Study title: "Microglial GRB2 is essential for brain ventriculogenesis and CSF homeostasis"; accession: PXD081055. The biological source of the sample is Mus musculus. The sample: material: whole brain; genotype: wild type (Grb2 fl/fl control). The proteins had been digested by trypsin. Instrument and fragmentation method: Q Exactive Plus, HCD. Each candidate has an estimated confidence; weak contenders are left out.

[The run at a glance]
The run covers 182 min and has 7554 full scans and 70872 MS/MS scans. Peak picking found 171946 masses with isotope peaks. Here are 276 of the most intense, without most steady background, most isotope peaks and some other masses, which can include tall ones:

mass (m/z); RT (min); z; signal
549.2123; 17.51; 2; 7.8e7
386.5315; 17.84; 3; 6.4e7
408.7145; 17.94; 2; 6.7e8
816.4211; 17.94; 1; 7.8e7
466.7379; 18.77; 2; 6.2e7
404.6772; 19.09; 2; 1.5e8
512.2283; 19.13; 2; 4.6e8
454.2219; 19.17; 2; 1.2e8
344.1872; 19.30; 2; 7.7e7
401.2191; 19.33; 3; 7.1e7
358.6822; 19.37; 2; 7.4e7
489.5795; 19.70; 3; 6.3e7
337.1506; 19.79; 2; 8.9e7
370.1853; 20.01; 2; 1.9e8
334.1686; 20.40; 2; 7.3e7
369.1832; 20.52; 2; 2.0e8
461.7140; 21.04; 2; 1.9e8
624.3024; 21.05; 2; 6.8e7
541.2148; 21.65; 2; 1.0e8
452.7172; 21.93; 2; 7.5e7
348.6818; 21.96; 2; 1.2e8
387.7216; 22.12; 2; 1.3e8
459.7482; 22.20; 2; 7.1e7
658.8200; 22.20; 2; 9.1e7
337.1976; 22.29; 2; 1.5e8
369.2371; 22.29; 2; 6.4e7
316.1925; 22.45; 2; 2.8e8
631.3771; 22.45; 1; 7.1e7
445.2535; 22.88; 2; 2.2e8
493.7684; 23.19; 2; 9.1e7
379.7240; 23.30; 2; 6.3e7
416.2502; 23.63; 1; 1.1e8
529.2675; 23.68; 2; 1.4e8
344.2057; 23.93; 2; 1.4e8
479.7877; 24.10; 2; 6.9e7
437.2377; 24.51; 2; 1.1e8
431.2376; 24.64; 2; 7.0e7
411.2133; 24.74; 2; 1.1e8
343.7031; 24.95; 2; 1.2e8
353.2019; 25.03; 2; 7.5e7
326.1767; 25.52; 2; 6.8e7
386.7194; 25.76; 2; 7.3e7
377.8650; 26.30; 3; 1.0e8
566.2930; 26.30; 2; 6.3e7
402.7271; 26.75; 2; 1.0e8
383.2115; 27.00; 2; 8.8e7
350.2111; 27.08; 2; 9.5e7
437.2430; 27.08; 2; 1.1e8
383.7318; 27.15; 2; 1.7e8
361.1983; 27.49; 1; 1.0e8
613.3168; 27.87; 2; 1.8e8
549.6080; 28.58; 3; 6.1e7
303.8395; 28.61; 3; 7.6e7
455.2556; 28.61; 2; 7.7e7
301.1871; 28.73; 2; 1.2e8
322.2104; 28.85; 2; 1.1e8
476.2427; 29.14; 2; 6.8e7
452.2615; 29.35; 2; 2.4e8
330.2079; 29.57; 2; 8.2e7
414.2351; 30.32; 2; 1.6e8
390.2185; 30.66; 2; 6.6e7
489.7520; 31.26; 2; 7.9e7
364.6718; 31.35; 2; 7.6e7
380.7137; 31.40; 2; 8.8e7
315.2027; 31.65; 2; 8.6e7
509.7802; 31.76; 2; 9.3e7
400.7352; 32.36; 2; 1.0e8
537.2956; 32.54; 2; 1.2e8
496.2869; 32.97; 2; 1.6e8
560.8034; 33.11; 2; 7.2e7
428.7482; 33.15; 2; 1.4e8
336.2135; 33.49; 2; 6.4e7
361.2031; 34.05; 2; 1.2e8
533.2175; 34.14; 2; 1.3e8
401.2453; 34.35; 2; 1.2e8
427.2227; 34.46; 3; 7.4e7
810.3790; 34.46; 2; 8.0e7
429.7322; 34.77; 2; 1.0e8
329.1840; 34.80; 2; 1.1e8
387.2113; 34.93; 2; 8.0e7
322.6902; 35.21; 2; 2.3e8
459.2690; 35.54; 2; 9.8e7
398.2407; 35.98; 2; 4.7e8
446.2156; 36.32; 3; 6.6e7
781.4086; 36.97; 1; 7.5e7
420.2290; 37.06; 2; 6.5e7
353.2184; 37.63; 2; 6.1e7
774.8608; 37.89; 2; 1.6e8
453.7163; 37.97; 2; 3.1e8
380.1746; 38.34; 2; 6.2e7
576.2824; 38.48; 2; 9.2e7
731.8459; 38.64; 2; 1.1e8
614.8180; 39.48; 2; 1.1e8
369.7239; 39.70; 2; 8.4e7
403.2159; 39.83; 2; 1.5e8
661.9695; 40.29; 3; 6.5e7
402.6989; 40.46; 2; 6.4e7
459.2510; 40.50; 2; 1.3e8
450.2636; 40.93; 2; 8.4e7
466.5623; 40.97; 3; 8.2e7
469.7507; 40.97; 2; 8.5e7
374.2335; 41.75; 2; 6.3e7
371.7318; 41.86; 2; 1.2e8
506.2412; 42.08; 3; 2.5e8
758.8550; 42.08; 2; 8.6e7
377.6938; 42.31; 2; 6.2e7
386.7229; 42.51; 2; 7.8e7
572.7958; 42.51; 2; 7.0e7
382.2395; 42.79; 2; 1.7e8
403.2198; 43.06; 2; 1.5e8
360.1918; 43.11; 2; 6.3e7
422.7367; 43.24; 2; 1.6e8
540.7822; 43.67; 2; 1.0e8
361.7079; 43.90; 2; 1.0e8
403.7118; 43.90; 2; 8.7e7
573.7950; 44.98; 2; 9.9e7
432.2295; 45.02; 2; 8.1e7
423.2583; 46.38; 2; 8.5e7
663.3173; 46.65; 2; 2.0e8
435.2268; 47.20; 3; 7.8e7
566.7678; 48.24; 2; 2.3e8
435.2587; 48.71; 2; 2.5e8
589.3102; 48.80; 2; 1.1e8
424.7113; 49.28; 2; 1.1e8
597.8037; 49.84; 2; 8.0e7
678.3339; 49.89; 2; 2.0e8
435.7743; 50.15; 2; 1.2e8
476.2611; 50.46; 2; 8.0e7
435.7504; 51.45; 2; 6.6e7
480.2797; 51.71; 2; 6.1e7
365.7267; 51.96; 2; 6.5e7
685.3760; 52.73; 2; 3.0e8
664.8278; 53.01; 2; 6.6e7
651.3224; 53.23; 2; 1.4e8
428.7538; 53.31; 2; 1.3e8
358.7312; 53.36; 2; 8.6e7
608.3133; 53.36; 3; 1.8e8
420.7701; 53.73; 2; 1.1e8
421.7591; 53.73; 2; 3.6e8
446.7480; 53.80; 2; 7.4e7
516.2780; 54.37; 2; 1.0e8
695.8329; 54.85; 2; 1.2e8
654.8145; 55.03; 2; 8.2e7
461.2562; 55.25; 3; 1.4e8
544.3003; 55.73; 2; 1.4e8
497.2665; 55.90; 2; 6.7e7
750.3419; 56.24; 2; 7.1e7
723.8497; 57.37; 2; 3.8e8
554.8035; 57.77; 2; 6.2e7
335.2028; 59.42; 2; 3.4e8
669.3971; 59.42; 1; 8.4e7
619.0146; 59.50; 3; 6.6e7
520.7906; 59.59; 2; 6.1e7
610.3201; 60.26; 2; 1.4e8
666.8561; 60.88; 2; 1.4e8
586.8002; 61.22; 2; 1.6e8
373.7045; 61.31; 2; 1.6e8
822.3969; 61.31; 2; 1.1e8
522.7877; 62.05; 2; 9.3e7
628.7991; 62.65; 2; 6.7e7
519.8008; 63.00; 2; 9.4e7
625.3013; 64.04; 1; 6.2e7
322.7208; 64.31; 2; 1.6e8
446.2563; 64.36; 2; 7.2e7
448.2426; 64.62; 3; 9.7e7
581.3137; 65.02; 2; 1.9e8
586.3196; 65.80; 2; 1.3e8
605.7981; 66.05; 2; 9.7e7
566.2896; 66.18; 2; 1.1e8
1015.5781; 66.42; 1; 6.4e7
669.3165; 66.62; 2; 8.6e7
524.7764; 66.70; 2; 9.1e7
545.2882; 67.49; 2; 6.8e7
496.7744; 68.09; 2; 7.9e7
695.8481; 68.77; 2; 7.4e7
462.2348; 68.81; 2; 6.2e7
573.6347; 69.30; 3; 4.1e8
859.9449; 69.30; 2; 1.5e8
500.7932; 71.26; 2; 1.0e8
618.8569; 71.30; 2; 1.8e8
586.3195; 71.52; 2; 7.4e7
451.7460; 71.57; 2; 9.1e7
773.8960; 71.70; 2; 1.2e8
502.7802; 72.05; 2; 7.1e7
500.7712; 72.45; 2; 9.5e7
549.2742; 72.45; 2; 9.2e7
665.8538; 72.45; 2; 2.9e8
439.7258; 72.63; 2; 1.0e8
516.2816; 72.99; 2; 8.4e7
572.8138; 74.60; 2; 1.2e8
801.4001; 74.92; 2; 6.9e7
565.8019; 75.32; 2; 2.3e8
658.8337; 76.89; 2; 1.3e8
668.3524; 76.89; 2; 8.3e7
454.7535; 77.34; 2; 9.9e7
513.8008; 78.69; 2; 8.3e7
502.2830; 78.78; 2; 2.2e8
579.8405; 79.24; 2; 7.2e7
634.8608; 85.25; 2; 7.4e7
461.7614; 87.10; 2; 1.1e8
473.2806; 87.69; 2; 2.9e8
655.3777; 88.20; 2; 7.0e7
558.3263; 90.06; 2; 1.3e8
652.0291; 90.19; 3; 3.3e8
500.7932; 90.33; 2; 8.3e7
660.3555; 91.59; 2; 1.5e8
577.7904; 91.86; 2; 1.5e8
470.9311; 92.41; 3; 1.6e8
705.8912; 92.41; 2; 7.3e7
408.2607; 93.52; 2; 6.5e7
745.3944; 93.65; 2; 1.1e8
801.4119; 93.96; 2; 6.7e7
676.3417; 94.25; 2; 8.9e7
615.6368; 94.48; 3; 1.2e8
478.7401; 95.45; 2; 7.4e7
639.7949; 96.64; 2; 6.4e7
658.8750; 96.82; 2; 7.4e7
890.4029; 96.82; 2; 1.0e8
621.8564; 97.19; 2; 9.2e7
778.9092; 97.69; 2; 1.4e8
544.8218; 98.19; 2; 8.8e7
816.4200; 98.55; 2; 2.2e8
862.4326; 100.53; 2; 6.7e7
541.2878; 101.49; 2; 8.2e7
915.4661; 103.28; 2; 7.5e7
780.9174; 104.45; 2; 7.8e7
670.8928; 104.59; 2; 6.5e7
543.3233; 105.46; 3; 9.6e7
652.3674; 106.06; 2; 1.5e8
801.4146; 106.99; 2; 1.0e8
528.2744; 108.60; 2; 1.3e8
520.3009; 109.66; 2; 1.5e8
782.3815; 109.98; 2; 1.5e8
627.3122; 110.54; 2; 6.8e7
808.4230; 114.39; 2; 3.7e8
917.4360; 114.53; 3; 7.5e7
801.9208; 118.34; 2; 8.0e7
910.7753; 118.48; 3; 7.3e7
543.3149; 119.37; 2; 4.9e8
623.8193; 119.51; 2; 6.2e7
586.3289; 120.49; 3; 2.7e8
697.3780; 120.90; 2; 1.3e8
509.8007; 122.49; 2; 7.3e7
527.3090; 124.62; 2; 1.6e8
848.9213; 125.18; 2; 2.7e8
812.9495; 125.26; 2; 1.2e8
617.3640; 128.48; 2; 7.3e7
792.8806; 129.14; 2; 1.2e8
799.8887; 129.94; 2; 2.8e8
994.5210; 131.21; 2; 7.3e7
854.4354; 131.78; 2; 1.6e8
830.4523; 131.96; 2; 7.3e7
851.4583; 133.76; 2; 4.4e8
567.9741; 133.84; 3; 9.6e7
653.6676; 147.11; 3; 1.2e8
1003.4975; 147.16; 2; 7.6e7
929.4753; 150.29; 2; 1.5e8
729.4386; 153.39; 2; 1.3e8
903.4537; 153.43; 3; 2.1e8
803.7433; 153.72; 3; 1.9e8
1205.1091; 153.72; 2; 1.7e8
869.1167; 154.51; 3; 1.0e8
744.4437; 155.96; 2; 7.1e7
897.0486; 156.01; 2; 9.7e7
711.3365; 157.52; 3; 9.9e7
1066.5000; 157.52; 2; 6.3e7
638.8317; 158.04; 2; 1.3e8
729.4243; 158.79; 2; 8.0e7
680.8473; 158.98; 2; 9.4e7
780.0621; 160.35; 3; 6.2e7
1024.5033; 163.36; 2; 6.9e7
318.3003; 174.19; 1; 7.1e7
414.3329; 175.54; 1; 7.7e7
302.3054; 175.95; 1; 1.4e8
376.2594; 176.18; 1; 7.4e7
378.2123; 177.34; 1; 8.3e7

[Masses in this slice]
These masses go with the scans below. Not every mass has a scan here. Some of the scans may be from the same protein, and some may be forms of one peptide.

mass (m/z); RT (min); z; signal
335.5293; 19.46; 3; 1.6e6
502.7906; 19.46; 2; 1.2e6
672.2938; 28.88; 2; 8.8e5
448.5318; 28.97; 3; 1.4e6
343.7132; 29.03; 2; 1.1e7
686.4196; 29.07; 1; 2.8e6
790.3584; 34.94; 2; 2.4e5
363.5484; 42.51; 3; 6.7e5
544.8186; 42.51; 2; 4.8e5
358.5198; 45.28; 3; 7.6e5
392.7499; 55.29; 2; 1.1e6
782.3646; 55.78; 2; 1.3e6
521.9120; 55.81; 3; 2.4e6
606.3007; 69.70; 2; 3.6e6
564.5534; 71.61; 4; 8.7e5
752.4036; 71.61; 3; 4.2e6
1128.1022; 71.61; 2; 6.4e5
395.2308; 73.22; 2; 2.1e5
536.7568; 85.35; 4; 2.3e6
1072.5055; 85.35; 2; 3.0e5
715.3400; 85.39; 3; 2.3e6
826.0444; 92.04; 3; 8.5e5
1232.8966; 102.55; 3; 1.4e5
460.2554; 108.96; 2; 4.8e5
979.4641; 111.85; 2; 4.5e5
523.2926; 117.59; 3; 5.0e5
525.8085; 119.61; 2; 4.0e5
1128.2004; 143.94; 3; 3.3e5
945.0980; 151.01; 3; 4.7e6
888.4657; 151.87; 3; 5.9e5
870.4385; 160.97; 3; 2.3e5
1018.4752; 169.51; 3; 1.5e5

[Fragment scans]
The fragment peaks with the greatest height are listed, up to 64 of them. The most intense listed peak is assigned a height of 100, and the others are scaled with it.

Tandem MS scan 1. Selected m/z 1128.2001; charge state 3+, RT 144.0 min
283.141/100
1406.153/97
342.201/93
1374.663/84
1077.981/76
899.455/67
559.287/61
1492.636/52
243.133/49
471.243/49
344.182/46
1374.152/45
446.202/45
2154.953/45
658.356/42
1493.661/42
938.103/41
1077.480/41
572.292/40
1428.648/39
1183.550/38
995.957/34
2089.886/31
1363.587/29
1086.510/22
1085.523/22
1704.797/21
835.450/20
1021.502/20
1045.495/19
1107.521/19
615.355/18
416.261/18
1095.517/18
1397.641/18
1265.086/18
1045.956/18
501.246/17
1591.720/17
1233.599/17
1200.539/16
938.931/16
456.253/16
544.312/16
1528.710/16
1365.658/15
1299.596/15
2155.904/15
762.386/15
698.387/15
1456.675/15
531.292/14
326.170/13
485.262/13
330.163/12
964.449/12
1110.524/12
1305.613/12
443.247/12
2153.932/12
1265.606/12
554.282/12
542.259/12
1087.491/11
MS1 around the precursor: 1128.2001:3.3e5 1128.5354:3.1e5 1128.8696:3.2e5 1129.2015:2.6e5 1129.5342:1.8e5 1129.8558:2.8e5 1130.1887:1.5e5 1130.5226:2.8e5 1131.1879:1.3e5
Leading candidate: DLLETPGQYLVYNGDLVEYDADHM[Oxidation]AQLQR
Match confidence: 0.99
Identified fragments: 416.261 y3 | 544.312 y4 | 615.355 y5 | 762.386 y6 | 899.455 y7 | 1085.523 y9 | 1200.539 y10 | 1363.587 y11 | 1492.636 y12 | 1591.720 y13 | 1704.797 y14 | 938.931 y16++ | 995.957 y17++ | 2153.932 y18 | 1077.480 y18++ | 1183.550 y20++ | 1265.086 y21++ | 1406.153 y24++ | 1456.675 y25++ | 342.201 b3 | 471.243 b4 | 572.292 b5 | 835.450 y7-CH4SO | 1299.596 y11-CH4SO | 1428.648 y12-CH4SO | 1374.152 y24-CH4SO++ | 1397.641 y24-NH3++ | 554.282 b5-H2O | 443.247 a4 | 243.133 int. LE | 283.141 int. PGQ | 326.170 int. LET-H2O | 344.182 int. LET | 446.202 int. PGQY | 559.287 int. PGQYL | 658.356 int. PGQYLV | 1077.981 y18++ iso1 | 1374.663 y24-CH4SO++ iso1

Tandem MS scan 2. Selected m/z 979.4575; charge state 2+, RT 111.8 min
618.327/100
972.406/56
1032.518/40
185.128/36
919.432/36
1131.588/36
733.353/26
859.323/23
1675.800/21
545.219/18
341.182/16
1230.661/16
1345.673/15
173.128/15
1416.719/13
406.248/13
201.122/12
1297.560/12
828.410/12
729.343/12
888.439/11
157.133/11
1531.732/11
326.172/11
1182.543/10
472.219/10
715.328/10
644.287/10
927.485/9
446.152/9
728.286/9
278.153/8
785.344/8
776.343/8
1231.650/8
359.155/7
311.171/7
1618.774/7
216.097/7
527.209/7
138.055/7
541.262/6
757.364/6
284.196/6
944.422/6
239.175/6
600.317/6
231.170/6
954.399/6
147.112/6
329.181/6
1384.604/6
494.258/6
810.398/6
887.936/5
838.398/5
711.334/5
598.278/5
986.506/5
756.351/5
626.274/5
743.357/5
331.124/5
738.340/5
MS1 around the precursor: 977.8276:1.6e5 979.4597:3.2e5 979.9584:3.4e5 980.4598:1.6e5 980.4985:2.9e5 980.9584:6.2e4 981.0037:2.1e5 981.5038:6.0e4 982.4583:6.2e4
Leading candidate: TEDSSAHMLPLDSQGASLV
Match confidence: 0.90
Identified fragments: 231.170 y2 | 986.506 y10 | 728.286 b7 | 859.323 b8 | 972.406 b9 | 1182.543 b11 | 1297.560 b12 | 1384.604 b13 | 785.344 b15++ | 954.399 b9-H2O | 776.343 b15-H2O++
Apparently also in the isolation window: IAVGSDADVVIWDPDKMK (2+, m/z 980.00): 147.112 y1 | 185.128 b2 | 278.153 y2 | 284.196 b3 | 406.248 y3 | 618.327 y5 | 729.343 b8 | 733.353 y6 | 828.410 b9 | 919.432 y7 | 1032.518 y8 | 1131.588 y9 | 1345.673 y11 | 1416.719 y12 | 1531.732 y13 | 1618.774 y14 | 1675.800 y15

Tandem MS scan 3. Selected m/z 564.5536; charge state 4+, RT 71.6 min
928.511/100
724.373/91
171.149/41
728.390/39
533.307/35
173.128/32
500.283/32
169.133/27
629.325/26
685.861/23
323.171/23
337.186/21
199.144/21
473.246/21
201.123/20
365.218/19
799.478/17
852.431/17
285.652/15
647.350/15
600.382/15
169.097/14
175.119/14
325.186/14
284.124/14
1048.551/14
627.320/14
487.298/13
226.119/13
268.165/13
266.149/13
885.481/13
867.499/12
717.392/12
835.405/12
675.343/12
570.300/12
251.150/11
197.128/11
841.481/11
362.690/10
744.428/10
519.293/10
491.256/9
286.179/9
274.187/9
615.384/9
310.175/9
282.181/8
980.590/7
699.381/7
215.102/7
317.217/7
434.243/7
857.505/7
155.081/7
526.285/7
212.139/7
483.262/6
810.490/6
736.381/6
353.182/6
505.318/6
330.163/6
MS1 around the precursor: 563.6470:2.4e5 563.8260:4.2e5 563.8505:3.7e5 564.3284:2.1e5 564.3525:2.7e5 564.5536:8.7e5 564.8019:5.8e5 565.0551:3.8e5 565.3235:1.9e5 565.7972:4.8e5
Leading candidate: PAPAPVPSPAPPQPVQPGPPGGSR
Match confidence: 0.99
Identified fragments: 175.119 y1 | 473.246 y5 | 570.300 y6 | 285.652 y6++ | 627.320 y7 | 724.373 y8 | 362.690 y8++ | 852.431 y9 | 1048.551 y11 | 685.861 y14++ | 169.097 b2 | 266.149 b3 | 337.186 b4 | 434.243 b5 | 533.307 b6 | 717.392 b8 | 885.481 b10 | 835.405 y9-NH3 | 699.381 b8-H2O | 268.165 int. APV | 323.171 int. PPQ | 325.186 int. QPV | 353.182 int. PSPA | 365.218 int. PAPV | 519.293 int. PPQPV | 647.350 int. PPQPVQ

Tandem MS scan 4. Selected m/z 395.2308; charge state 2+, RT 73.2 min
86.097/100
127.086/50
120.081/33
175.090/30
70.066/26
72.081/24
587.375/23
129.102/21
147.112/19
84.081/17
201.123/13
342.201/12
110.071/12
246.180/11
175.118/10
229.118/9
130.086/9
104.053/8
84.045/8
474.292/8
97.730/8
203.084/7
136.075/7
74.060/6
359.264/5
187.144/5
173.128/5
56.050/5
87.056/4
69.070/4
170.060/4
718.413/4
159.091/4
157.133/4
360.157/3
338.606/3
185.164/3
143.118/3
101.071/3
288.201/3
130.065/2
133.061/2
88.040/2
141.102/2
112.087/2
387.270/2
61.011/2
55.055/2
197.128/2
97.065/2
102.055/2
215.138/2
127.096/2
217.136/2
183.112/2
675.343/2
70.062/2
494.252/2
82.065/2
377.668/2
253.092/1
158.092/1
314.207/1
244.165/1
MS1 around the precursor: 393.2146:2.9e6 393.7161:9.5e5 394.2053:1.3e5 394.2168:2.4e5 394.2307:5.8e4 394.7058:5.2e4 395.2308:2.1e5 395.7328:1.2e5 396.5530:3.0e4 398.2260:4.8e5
Leading candidate: AMLDIVK
Match confidence: 0.99
Identified fragments: 147.112 y1 | 246.180 y2 | 359.264 y3 | 474.292 y4 | 587.375 y5 | 718.413 y6 | 203.084 b2 | 129.102 y1-H2O | 130.086 y1-NH3 | 175.090 a2 | 201.123 int. LD-CO | 229.118 int. LD | 342.201 int. LDI | 360.157 int. MLD | 72.081 imm. V | 84.081 imm. K-NH3 | 86.097 imm. L/I | 88.040 imm. D | 104.053 imm. M

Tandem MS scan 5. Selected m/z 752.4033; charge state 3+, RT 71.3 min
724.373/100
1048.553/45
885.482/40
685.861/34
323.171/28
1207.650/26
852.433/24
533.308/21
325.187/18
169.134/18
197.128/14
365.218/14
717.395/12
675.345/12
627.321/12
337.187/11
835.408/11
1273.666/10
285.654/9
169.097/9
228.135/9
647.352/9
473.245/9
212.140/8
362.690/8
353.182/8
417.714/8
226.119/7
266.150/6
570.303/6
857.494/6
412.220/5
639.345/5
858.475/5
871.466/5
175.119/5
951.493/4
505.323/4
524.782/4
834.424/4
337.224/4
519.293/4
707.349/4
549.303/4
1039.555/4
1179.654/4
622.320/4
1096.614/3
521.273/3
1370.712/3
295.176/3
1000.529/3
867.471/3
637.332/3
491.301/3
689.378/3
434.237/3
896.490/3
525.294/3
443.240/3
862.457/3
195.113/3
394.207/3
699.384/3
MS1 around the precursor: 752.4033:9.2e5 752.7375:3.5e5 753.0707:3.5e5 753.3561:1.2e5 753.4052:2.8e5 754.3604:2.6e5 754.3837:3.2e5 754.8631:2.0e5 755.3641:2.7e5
Same neutral mass as scan 3, in a different charge state and at about the same time. Recurring here: scan 3's y6, y6++, y7, y8, y8++, y9, y11 and y14++.
Leading candidate: PAPAPVPSPAPPQPVQPGPPGGSR
Match confidence: 0.99
Identified fragments: 175.119 y1 | 473.245 y5 | 570.303 y6 | 285.654 y6++ | 627.321 y7 | 724.373 y8 | 362.690 y8++ | 852.433 y9 | 951.493 y10 | 1048.553 y11 | 524.782 y11++ | 1273.666 y13 | 637.332 y13++ | 1370.712 y14 | 685.861 y14++ | 169.097 b2 | 266.150 b3 | 337.187 b4 | 434.237 b5 | 533.308 b6 | 717.395 b8 | 885.482 b10 | 1207.650 b13 | 707.349 y8-NH3 | 834.424 y9-H2O | 835.408 y9-NH3 | 417.714 y9-H2O++ | 699.384 b8-H2O | 867.471 b10-H2O | 1179.654 a13 | 169.134 int. PV-CO | 195.113 int. PP | 197.128 int. PV | 226.119 int. PQ | 228.135 int. VQ | 323.171 int. PPQ | 325.187 int. QPV | 353.182 int. PSPA | 365.218 int. PAPV | 394.207 int. APPQ | 519.293 int. PPQPV | 549.303 int. PAPVPS | 647.352 int. PPQPVQ

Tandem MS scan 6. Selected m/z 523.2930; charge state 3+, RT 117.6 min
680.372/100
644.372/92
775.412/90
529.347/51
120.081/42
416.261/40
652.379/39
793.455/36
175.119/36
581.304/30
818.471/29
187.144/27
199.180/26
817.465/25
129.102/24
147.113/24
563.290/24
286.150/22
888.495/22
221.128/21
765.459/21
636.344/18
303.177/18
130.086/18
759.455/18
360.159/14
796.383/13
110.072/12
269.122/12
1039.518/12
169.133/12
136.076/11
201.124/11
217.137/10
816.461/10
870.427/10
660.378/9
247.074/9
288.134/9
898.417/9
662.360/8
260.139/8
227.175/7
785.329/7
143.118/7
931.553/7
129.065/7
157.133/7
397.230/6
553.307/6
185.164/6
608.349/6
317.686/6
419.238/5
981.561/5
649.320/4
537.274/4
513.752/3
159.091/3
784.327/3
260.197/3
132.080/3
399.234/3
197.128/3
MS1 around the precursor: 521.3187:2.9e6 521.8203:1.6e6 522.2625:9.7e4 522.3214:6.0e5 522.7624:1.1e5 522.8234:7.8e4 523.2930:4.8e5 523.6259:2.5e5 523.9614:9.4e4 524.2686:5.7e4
Leading candidate: ERPPTVIMDLIQR
Match confidence: 0.99
Identified fragments: 175.119 y1 | 303.177 y2 | 416.261 y3 | 529.347 y4 | 644.372 y5 | 775.412 y6 | 888.495 y7 | 286.150 b2 | 581.304 b5 | 680.372 b6 | 793.455 b7 | 397.230 b7++ | 1039.518 b9 | 399.234 y3-NH3 | 269.122 b2-NH3 | 563.290 b5-H2O | 662.360 b6-H2O | 553.307 a5 | 652.379 a6 | 765.459 a7 | 199.180 int. LI-CO | 201.124 int. TV | 227.175 int. LI | 247.074 int. MD | 360.159 int. IMD

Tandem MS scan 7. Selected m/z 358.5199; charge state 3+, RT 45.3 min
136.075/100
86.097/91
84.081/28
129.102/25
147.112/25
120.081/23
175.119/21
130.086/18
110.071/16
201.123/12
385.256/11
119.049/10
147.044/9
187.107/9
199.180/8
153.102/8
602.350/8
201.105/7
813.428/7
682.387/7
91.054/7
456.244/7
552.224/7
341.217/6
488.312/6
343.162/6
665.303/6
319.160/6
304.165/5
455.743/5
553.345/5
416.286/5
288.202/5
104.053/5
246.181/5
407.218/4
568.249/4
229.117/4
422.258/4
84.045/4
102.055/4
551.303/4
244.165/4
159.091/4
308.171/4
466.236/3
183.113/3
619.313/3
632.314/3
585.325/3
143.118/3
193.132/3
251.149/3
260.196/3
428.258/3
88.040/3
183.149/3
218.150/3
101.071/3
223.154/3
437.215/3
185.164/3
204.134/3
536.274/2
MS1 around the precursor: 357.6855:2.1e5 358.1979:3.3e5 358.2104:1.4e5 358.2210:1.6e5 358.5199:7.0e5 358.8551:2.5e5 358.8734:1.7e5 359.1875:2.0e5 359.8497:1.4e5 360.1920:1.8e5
Leading candidate: YPMEHGIVK
Match confidence: 0.99
Identified fragments: 147.112 y1 | 246.181 y2 | 416.286 y4 | 553.345 y5 | 682.387 y6 | 813.428 y7 | 407.218 y7++ | 455.743 y8++ | 304.165 y8+++ | 129.102 y1-H2O | 130.086 y1-NH3 | 308.171 int. HGI | 437.215 int. EHGI | 552.224 int. PMEHG | 665.303 int. PMEHGI | 84.045 imm. E-H2O | 84.081 imm. K-NH3 | 86.097 imm. L/I | 102.055 imm. E | 104.053 imm. M | 110.071 imm. H | 136.075 imm. Y

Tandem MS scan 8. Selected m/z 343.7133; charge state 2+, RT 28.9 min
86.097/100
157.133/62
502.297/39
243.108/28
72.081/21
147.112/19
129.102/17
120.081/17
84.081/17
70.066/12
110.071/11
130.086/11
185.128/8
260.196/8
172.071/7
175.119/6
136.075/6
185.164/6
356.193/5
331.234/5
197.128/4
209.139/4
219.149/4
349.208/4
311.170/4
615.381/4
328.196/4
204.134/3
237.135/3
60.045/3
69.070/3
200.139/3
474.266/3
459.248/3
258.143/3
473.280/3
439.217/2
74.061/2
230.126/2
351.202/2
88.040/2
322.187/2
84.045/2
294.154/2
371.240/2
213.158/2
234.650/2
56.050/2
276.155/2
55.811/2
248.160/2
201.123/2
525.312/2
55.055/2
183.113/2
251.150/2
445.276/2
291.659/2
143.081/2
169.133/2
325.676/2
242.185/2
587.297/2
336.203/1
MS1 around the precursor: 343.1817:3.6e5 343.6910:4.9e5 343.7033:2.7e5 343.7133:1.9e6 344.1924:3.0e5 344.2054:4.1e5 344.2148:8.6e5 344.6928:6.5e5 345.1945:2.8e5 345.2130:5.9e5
Leading candidate: AIGNALK
Match confidence: 0.99
Identified fragments: 147.112 y1 | 260.196 y2 | 331.234 y3 | 445.276 y4 | 502.297 y5 | 615.381 y6 | 185.128 b2 | 356.193 b4 | 129.102 y1-H2O | 130.086 y1-NH3 | 242.185 y2-H2O | 157.133 a2 | 328.196 a4 | 172.071 int. GN | 243.108 int. GNA | 84.081 imm. K-NH3 | 86.097 imm. L/I

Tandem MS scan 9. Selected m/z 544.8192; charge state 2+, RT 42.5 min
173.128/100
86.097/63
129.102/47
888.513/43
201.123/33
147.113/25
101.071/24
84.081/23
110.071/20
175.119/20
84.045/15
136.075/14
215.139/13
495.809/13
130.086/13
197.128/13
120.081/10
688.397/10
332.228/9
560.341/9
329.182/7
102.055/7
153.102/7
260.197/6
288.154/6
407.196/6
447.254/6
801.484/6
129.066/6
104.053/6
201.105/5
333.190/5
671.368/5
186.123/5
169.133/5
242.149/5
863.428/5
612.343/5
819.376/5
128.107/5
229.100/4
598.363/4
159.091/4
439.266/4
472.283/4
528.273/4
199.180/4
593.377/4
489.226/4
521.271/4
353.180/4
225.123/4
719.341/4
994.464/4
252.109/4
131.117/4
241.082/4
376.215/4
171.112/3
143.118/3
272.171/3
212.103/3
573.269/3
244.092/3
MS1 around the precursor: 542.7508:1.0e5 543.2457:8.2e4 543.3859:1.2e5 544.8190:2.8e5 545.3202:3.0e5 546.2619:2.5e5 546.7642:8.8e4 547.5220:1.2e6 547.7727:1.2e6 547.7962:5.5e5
Leading candidate: TVSLQIDGKK
Match confidence: 0.99
Identified fragments: 147.113 y1 | 332.228 y3 | 447.254 y4 | 560.341 y5 | 688.397 y6 | 801.484 y7 | 888.513 y8 | 201.123 b2 | 288.154 b3 | 129.102 y1-H2O | 130.086 y1-NH3 | 671.368 y6-NH3 | 173.128 a2 | 186.123 int. GK | 242.149 int. LQ | 329.182 int. SLQ | 84.045 imm. Q-NH3 | 84.081 imm. K-NH3 | 86.097 imm. L/I | 101.071 imm. Q

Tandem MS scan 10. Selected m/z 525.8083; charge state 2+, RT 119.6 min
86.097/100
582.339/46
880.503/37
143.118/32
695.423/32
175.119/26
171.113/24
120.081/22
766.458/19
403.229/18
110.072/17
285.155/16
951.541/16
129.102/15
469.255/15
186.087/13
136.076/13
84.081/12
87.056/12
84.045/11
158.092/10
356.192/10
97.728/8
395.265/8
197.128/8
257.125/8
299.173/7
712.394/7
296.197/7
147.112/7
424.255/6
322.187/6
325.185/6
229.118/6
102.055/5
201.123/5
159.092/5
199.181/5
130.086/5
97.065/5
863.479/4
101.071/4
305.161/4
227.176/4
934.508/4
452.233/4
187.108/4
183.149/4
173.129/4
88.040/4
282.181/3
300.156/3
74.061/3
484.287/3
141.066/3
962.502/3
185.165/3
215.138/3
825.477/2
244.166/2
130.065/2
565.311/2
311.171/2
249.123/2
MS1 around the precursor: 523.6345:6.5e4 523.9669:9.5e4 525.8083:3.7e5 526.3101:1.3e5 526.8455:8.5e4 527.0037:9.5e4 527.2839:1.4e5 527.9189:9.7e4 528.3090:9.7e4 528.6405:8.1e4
Leading candidate: VANAILFFR
Match confidence: 0.99
Identified fragments: 175.119 y1 | 322.187 y2 | 469.255 y3 | 582.339 y4 | 695.423 y5 | 766.458 y6 | 880.503 y7 | 951.541 y8 | 171.113 b2 | 285.155 b3 | 356.192 b4 | 158.092 y1-NH3 | 305.161 y2-NH3 | 452.233 y3-NH3 | 565.311 y4-NH3 | 863.479 y7-NH3 | 934.508 y8-NH3 | 143.118 a2 | 186.087 int. AN | 199.181 int. IL-CO | 227.176 int. IL | 257.125 int. ANA | 299.173 int. NAI | 86.097 imm. L/I | 87.056 imm. N | 120.081 imm. F

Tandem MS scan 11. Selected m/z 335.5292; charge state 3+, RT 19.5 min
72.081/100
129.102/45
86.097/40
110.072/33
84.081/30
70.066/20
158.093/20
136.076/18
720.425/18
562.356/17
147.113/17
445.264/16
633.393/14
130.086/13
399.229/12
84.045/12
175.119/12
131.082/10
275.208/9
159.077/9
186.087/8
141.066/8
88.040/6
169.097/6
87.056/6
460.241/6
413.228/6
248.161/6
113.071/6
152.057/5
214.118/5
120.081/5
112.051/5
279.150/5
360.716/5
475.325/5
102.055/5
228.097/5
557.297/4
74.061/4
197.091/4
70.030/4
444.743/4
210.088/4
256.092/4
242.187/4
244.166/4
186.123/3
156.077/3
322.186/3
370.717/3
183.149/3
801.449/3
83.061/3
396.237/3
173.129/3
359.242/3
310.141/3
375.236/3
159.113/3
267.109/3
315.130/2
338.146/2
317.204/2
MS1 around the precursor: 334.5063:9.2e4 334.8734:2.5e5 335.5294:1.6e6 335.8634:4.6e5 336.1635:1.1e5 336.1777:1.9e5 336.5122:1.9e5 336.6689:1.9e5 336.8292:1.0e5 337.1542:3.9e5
Leading candidate: VNASASSLKK
Match confidence: 0.99
Identified fragments: 147.113 y1 | 74.061 y1++ | 275.208 y2 | 475.325 y4 | 562.356 y5 | 633.393 y6 | 317.204 y6++ | 720.425 y7 | 360.716 y7++ | 396.237 y8++ | 214.118 b2 | 129.102 y1-H2O | 130.086 y1-NH3 | 444.743 y9-NH3++ | 197.091 b2-NH3 | 186.123 a2 | 131.082 int. AS-CO | 141.066 int. AS-H2O | 158.093 int. NA-CO | 159.077 int. AS | 186.087 int. NA | 242.187 int. LK | 72.081 imm. V | 84.081 imm. K-NH3 | 86.097 imm. L/I | 87.056 imm. N

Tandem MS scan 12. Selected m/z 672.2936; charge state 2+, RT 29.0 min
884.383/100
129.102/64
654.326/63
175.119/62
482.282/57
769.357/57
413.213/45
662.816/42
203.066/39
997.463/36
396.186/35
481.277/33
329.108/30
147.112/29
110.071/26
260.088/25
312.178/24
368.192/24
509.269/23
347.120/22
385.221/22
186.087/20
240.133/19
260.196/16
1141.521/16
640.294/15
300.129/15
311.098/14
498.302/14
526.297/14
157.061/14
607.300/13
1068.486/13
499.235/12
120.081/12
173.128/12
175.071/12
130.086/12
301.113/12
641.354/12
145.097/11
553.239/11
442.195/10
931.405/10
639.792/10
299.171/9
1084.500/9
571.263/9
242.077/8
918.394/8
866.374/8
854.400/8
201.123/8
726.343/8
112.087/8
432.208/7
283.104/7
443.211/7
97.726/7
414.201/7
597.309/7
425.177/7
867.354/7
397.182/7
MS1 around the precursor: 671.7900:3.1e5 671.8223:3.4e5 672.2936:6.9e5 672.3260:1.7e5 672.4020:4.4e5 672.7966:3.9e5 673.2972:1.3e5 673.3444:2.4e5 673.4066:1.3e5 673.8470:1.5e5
Leading candidate: SDGSLDDGDGIHR
Match confidence: 0.99
Identified fragments: 175.119 y1 | 312.178 y2 | 482.282 y4 | 597.309 y5 | 654.326 y6 | 769.357 y7 | 884.383 y8 | 997.463 y9 | 499.235 y9++ | 1084.500 y10 | 1141.521 y11 | 571.263 y11++ | 203.066 b2 | 260.088 b3 | 347.120 b4 | 866.374 y8-H2O | 867.354 y8-NH3 | 242.077 b3-H2O | 329.108 b4-H2O | 442.195 b5-H2O | 175.071 a2 | 173.128 int. SL-CO | 201.123 int. SL | 110.071 imm. H | 112.087 imm. R-NH3

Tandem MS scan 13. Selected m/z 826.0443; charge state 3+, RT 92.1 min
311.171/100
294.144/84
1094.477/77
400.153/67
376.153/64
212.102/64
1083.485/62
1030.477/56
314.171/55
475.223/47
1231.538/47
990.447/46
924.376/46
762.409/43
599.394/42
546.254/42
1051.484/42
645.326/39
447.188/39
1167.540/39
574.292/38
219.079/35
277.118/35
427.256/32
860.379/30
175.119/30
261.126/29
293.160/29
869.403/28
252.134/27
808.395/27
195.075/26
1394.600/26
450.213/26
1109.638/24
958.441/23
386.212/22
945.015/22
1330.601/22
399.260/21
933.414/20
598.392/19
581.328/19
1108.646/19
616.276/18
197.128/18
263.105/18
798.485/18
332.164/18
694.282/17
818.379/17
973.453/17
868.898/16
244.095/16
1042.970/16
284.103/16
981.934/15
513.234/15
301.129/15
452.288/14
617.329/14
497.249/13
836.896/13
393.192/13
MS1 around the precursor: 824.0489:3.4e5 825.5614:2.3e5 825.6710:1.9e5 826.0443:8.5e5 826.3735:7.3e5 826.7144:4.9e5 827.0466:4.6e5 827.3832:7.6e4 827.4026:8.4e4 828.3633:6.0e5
Leading candidate: NPVWNETLQYHGITEEDM[Oxidation]QR
Match confidence: 0.99
Identified fragments: 175.119 y1 | 450.213 y3 | 694.282 y5 | 924.376 y7 | 1094.477 y9 | 1231.538 y10 | 616.276 y10++ | 1394.600 y11 | 818.379 y13++ | 868.898 y14++ | 933.414 y15++ | 990.447 y16++ | 1083.485 y17++ | 212.102 b2 | 311.171 b3 | 497.249 b4 | 386.212 y3-CH4SO | 973.453 y8-CH4SO | 1030.477 y9-CH4SO | 1167.540 y10-CH4SO | 1330.601 y11-CH4SO | 836.896 y14-CH4SO++ | 860.379 y14-NH3++ | 958.441 y16-CH4SO++ | 981.934 y16-NH3++ | 1051.484 y17-CH4SO++ | 195.075 b2-NH3 | 293.160 b3-H2O | 294.144 b3-NH3 | 869.403 y14++ iso1

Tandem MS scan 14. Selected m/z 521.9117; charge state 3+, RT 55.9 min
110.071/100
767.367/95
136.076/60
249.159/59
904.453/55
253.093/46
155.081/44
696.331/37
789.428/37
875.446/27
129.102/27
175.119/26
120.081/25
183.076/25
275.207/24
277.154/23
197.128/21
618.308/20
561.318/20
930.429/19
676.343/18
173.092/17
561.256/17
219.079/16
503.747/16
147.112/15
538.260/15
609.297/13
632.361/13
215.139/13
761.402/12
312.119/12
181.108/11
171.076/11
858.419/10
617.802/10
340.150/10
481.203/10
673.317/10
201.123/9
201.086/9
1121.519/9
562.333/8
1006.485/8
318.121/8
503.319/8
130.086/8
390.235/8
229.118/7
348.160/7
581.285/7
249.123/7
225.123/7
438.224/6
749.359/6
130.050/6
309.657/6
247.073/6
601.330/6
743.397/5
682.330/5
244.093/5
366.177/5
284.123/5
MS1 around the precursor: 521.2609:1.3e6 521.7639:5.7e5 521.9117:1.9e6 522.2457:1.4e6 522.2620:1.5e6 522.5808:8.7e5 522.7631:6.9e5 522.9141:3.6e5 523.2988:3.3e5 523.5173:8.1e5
Leading candidate: EAELDMNEELDKK
Match confidence: 0.99
Identified fragments: 147.112 y1 | 275.207 y2 | 390.235 y3 | 503.319 y4 | 632.361 y5 | 761.402 y6 | 875.446 y7 | 438.224 y7++ | 1006.485 y8 | 503.747 y8++ | 1121.519 y9 | 561.256 y9++ | 617.802 y10++ | 682.330 y11++ | 201.086 b2 | 129.102 y1-H2O | 130.086 y1-NH3 | 743.397 y6-H2O | 858.419 y7-NH3 | 673.317 y11-H2O++ | 183.076 b2-H2O | 312.119 b3-H2O | 173.092 a2
Apparently also in the isolation window: HDLDLIC[Carbamidomethyl]R (2+, m/z 521.26): 175.119 y1 | 253.093 b2 | 366.177 b3 | 481.203 b4 | 561.318 y4 | 676.343 y5 | 789.428 y6 | 904.453 y7

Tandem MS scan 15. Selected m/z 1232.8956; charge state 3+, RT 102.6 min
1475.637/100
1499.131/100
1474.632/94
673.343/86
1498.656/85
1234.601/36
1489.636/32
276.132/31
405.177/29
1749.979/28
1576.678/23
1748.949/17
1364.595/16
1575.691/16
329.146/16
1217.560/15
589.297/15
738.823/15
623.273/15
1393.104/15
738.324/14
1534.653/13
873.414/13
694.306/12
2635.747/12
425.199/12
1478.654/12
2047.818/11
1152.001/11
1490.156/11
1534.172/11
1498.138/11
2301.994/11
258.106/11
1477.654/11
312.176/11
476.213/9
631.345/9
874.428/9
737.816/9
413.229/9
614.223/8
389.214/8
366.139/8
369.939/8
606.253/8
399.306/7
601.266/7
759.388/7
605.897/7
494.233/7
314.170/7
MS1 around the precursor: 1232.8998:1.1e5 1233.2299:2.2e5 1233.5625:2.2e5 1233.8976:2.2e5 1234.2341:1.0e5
Leading candidate: ILFQEAPNGPGAEAPEEEELTPC[Carbamidomethyl]SQEAEPYTHR
Match confidence: 0.90
Identified fragments: 312.176 y2 | 413.229 y3 | 673.343 y5 | 873.414 y7 | 1217.560 y10 | 1474.632 y12 | 737.816 y12++ | 1575.691 y13 | 2301.994 y19 | 1498.138 y27++ | 631.345 b5 | 1489.636 y27-NH3++ | 258.106 int. GAE | 329.146 int. QEA | 405.177 int. FQE | 476.213 int. FQEA | 494.233 int. PNGPGA | 738.324 y12++ iso1 | 738.823 y12++ iso2 | 1475.637 y12 iso1

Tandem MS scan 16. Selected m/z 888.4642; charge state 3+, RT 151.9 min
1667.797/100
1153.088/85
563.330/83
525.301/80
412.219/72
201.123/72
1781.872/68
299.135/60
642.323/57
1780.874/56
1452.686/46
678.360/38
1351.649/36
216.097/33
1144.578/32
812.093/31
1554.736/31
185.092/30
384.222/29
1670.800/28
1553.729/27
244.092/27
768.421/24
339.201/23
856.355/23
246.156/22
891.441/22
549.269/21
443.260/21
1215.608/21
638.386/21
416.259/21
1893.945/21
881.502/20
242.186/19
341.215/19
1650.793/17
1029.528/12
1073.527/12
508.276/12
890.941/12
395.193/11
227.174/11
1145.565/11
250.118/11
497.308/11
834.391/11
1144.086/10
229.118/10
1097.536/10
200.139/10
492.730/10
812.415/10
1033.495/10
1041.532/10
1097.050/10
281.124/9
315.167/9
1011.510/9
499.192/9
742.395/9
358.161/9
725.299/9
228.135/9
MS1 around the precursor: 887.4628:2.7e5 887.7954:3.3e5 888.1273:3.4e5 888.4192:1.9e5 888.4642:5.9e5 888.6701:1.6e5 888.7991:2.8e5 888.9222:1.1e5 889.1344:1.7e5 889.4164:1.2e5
Leading candidate: DLKPSNLLLNTTCDLKICDFGLAR
Match confidence: 0.60
Could also be: DLKPSNLLINTTCDLKICDFGLAR (confidence 0.30)
The sequence fits with Ile and with Leu.
Identified fragments for the leading candidate: 246.156 y2 | 416.259 y4 | 563.330 y5 | 678.360 y6 | 229.118 b2 | 768.421 b7 | 881.502 b8 | 1153.088 b21++ | 1097.050 y20-NH3++ | 1145.565 y21-NH3++ | 339.201 b3-H2O | 812.415 b15-H2O++ | 1144.086 b21-H2O++ | 1144.578 b21-NH3++ | 201.123 a2 | 281.124 int. PSN-H2O | 299.135 int. PSN | 315.167 int. SNL | 341.215 int. NLL | 412.219 int. PSNL | 525.301 int. PSNLL | 638.386 int. PSNLLL

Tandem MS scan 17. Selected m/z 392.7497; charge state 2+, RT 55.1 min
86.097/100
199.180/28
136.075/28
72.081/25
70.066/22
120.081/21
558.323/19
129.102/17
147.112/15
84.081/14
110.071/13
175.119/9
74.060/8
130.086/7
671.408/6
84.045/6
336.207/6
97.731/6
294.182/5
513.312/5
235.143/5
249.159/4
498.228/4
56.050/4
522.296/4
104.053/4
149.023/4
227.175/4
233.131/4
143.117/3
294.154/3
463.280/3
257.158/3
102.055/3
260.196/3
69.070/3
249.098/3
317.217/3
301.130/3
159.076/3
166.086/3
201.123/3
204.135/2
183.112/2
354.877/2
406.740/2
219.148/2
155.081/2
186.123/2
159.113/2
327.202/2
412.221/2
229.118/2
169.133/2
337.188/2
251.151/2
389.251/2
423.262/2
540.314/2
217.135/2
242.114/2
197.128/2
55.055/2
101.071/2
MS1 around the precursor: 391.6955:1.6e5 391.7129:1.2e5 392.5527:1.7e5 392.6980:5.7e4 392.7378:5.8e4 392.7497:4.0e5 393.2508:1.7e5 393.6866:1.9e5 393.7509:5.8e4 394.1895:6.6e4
Leading candidate: LIGPSLGK
Match confidence: 0.85
Could also be: IPNSLLK (confidence 0.10)
Different peptides fit this precursor.
Identified fragments for the leading candidate: 147.112 y1 | 204.135 y2 | 317.217 y3 | 251.151 y5++ | 558.323 y6 | 671.408 y7 | 336.207 y7++ | 227.175 b2 | 129.102 y1-H2O | 130.086 y1-NH3 | 186.123 y2-H2O | 540.314 y6-H2O | 327.202 y7-H2O++ | 199.180 a2 | 155.081 int. GP | 183.112 int. SL-H2O | 201.123 int. SL | 242.114 int. GPS | 70.066 imm. P | 84.081 imm. K-NH3 | 86.097 imm. L/I

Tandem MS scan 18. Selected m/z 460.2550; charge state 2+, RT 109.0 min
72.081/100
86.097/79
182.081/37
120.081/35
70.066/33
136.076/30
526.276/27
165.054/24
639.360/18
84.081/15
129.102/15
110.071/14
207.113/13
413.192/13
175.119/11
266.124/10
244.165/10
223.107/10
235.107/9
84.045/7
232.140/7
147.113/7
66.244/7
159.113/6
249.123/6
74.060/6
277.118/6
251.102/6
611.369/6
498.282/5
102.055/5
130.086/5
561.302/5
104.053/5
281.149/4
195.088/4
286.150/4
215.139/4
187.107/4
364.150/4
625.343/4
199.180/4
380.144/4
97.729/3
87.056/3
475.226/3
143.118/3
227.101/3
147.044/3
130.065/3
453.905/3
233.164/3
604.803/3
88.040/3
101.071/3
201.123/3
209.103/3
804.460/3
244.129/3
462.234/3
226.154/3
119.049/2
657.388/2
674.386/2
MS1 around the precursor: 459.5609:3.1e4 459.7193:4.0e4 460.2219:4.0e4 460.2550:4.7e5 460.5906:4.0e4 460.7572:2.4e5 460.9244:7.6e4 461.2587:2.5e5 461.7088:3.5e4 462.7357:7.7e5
Leading candidate: GHAFILVY
Match confidence: 0.98
Identified fragments: 182.081 y1 | 281.149 y2 | 195.088 b2 | 266.124 b3 | 413.192 b4 | 526.276 b5 | 639.360 b6 | 498.282 a5 | 611.369 a6 | 209.103 int. HA | 72.081 imm. V | 86.097 imm. L/I | 110.071 imm. H | 120.081 imm. F | 136.076 imm. Y

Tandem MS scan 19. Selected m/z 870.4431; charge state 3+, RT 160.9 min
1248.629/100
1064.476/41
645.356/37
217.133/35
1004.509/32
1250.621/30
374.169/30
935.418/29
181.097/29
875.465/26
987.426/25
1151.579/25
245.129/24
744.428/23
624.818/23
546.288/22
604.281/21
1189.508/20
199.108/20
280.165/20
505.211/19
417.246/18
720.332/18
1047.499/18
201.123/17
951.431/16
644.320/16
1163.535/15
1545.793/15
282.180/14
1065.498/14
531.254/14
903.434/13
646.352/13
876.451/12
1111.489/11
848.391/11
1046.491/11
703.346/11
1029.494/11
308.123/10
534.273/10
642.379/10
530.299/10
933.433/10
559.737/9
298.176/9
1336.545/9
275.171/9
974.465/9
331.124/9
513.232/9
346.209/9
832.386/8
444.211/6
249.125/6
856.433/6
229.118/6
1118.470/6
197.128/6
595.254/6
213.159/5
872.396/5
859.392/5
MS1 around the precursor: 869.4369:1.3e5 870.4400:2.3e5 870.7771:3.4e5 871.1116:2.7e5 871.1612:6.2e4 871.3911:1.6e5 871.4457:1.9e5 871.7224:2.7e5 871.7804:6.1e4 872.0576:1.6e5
Leading candidate: SITDNISYGLPTVPFEMVVEAAQK
Match confidence: 0.99
Identified fragments: 275.171 y2 | 346.209 y3 | 417.246 y4 | 546.288 y5 | 645.356 y6 | 744.428 y7 | 875.465 y8 | 1004.509 y9 | 1151.579 y10 | 1248.629 y11 | 624.818 y11++ | 1545.793 y14 | 201.123 b2 | 644.320 b6 | 513.232 b5-H2O | 933.433 b9-H2O | 1047.499 b10-NH3 | 280.165 int. PTV-H2O | 298.176 int. PTV | 308.123 int. SYG | 331.124 int. TDN | 374.169 int. PFE | 444.211 int. ITDN | 505.211 int. PFEM | 604.281 int. PFEMV | 703.346 int. PFEMVV

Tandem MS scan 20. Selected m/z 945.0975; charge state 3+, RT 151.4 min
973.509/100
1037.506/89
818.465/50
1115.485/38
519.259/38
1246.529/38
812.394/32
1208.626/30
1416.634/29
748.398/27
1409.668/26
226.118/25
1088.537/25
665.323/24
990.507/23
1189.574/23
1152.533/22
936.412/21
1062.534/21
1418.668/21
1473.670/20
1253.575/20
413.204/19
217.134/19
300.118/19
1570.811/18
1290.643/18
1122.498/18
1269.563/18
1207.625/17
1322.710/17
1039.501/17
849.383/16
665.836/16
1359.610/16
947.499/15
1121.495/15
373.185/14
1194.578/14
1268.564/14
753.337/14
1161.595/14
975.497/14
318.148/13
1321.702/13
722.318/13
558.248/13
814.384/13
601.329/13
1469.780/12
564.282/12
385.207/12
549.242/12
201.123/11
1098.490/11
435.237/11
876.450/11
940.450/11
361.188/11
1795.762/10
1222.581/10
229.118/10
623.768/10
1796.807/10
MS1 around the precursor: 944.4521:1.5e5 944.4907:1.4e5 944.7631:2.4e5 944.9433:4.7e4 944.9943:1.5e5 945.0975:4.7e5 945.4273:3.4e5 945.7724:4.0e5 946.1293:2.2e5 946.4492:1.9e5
Leading candidate: none found

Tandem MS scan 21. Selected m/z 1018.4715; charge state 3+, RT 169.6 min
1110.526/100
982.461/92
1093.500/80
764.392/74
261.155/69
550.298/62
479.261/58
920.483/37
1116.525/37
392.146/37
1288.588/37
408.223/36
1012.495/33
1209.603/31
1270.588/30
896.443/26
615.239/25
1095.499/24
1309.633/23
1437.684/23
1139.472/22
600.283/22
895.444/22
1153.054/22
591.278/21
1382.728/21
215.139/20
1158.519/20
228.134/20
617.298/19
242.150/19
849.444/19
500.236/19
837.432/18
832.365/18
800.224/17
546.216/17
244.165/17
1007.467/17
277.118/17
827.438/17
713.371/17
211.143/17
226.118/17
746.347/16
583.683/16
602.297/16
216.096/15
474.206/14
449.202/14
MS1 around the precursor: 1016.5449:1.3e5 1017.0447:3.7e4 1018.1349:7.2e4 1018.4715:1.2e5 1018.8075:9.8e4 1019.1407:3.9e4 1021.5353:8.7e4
Leading candidate: no peptide assigned

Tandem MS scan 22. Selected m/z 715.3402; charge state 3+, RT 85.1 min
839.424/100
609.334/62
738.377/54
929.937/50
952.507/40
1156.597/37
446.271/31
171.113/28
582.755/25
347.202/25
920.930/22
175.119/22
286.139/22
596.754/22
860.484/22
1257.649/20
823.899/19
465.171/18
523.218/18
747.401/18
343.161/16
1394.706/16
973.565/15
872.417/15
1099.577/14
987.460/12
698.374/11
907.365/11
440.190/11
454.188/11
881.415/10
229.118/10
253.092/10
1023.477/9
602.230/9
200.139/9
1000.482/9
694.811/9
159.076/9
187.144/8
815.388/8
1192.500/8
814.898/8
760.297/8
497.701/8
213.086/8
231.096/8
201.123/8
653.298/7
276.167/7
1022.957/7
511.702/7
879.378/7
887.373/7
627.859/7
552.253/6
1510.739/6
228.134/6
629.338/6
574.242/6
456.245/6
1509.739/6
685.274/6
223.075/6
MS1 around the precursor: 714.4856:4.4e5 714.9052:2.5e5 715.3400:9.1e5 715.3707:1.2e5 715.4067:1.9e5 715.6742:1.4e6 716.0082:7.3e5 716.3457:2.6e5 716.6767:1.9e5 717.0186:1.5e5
Leading candidate: VADPDHDHTGFLTEYVATR
Match confidence: 0.99
Identified fragments: 175.119 y1 | 276.167 y2 | 347.202 y3 | 446.271 y4 | 609.334 y5 | 738.377 y6 | 839.424 y7 | 952.507 y8 | 1099.577 y9 | 1156.597 y10 | 1257.649 y11 | 1394.706 y12 | 1509.739 y13 | 823.899 y14++ | 881.415 y15++ | 929.937 y16++ | 987.460 y17++ | 171.113 b2 | 286.139 b3 | 523.218 b10++ | 1192.500 b11 | 596.754 b11++ | 653.298 b12++ | 814.898 y14-H2O++ | 815.388 y14-NH3++ | 920.930 y16-H2O++ | 694.811 b13-H2O++ | 159.076 int. TG | 213.086 int. DP | 231.096 int. TE | 253.092 int. DH | 465.171 int. DPDH | 602.230 int. PDHDH | 1510.739 y13 iso1

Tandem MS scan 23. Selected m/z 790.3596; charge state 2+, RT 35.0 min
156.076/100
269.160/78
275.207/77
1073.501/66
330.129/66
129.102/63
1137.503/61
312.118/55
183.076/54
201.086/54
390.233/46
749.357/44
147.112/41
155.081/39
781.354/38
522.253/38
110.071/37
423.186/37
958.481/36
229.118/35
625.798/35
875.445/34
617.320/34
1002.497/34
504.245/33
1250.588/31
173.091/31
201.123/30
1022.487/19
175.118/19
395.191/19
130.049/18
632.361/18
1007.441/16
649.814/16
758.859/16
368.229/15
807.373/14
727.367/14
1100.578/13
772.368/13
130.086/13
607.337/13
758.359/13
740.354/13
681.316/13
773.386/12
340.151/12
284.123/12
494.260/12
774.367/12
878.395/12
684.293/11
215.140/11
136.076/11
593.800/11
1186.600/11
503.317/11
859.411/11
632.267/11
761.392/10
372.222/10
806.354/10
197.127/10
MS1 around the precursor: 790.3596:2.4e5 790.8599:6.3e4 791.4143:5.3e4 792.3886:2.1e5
Relative to scan 14, this peptide measures about 15.99 Da heavier. The peaks in common include that scan's b2, y1, y2, y3, y4, y5 and y7. Moved by the same mass, divided by the ion's charge: that scan's y8 to 1022.487, y9 to 1137.503, y10++ to 625.798.
Leading candidate: EAELDM[Oxidation]NEELDKK
Match confidence: 0.99
Identified fragments: 147.112 y1 | 275.207 y2 | 390.233 y3 | 503.317 y4 | 632.361 y5 | 875.445 y7 | 1022.487 y8 | 1137.503 y9 | 1250.588 y10 | 625.798 y10++ | 201.086 b2 | 330.129 b3 | 129.102 y1-H2O | 130.086 y1-NH3 | 372.222 y3-H2O | 958.481 y8-CH4SO | 1073.501 y9-CH4SO | 593.800 y10-CH4SO++ | 681.316 y11-H2O++ | 183.076 b2-H2O | 312.118 b3-H2O | 173.091 a2 | 758.359 prec-CH4SO++ | 781.354 prec-H2O++ | 758.859 prec-CH4SO++ iso1

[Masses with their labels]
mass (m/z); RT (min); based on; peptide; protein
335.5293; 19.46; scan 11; VNASASSLKK; Fscn1
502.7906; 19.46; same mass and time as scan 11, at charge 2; VNASASSLKK; Fscn1
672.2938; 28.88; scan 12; SDGSLDDGDGIHR; Serinc1
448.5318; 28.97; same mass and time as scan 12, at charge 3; SDGSLDDGDGIHR; Serinc1
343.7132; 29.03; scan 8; AIGNALK; Atp5pd
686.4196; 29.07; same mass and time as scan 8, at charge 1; AIGNALK; Atp5pd
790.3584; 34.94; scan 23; EAELDM[Oxidation]NEELDKK; Pafah1b1
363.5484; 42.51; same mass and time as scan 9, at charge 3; TVSLQIDGKK; Diras2
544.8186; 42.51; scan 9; TVSLQIDGKK; Diras2
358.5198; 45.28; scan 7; YPMEHGIVK; Actr1a
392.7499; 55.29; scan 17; LIGPSLGK; -
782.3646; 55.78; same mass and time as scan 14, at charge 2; EAELDMNEELDKK; Pafah1b1
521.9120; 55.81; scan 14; EAELDMNEELDKK; Pafah1b1
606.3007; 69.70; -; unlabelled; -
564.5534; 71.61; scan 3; PAPAPVPSPAPPQPVQPGPPGGSR; Rph3a
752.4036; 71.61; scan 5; PAPAPVPSPAPPQPVQPGPPGGSR; Rph3a
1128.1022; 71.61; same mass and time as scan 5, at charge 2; PAPAPVPSPAPPQPVQPGPPGGSR; Rph3a
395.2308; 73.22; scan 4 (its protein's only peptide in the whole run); AMLDIVK; Grm1 (rests on one peptide)
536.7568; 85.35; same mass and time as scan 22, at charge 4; VADPDHDHTGFLTEYVATR; Mapk1
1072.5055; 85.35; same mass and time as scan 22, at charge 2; VADPDHDHTGFLTEYVATR; Mapk1
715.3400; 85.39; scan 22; VADPDHDHTGFLTEYVATR; Mapk1
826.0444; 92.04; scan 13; NPVWNETLQYHGITEEDM[Oxidation]QR; Rph3a
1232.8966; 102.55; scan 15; ILFQEAPNGPGAEAPEEEELTPC[Carbamidomethyl]SQEAEPYTHR; Taok2 (or a close relative)
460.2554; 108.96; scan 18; GHAFILVY; Diras2
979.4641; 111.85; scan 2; TEDSSAHMLPLDSQGASLV; Ppp1r1a
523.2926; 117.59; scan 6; ERPPTVIMDLIQR; Taok2 (or a close relative)
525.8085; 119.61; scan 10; VANAILFFR; Tmx2
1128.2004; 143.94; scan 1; DLLETPGQYLVYNGDLVEYDADHM[Oxidation]AQLQR; Exoc8
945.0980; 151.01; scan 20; unlabelled; -
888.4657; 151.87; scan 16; DLKPSNLLLNTTCDLKICDFGLAR (I or L uncertain); Mapk1 (or a close relative)
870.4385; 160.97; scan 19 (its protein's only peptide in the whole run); SITDNISYGLPTVPFEMVVEAAQK; Abcb9 (rests on one peptide)
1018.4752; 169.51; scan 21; unlabelled; -

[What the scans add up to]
- Scans 3, 5 and 13: 2 peptides of Rabphilin-3A (Rph3a, P47708). These scans cover residues 277-300 and 443-462 of its 681 residues.
- Scans 6 and 15: 2 peptides of Isoform 2 of Serine/threonine-protein kinase TAO2 (Taok2, Q6ZQ29-2). These scans cover residues 284-296 and 315-347 of its 1055 residues. Each could also come from a close relative.
- Scans 9 and 18: 2 peptides of GTP-binding protein Di-Ras2 (Diras2, Q5PR73). These scans cover residues 79-86 and 173-182 of its 199 residues.
- Scans 16 and 22: 2 peptides of Mitogen-activated protein kinase 1 (Mapk1, P63085). These scans cover residues 147-189 of its 358 residues. 1 of the peptides could also come from a close relative.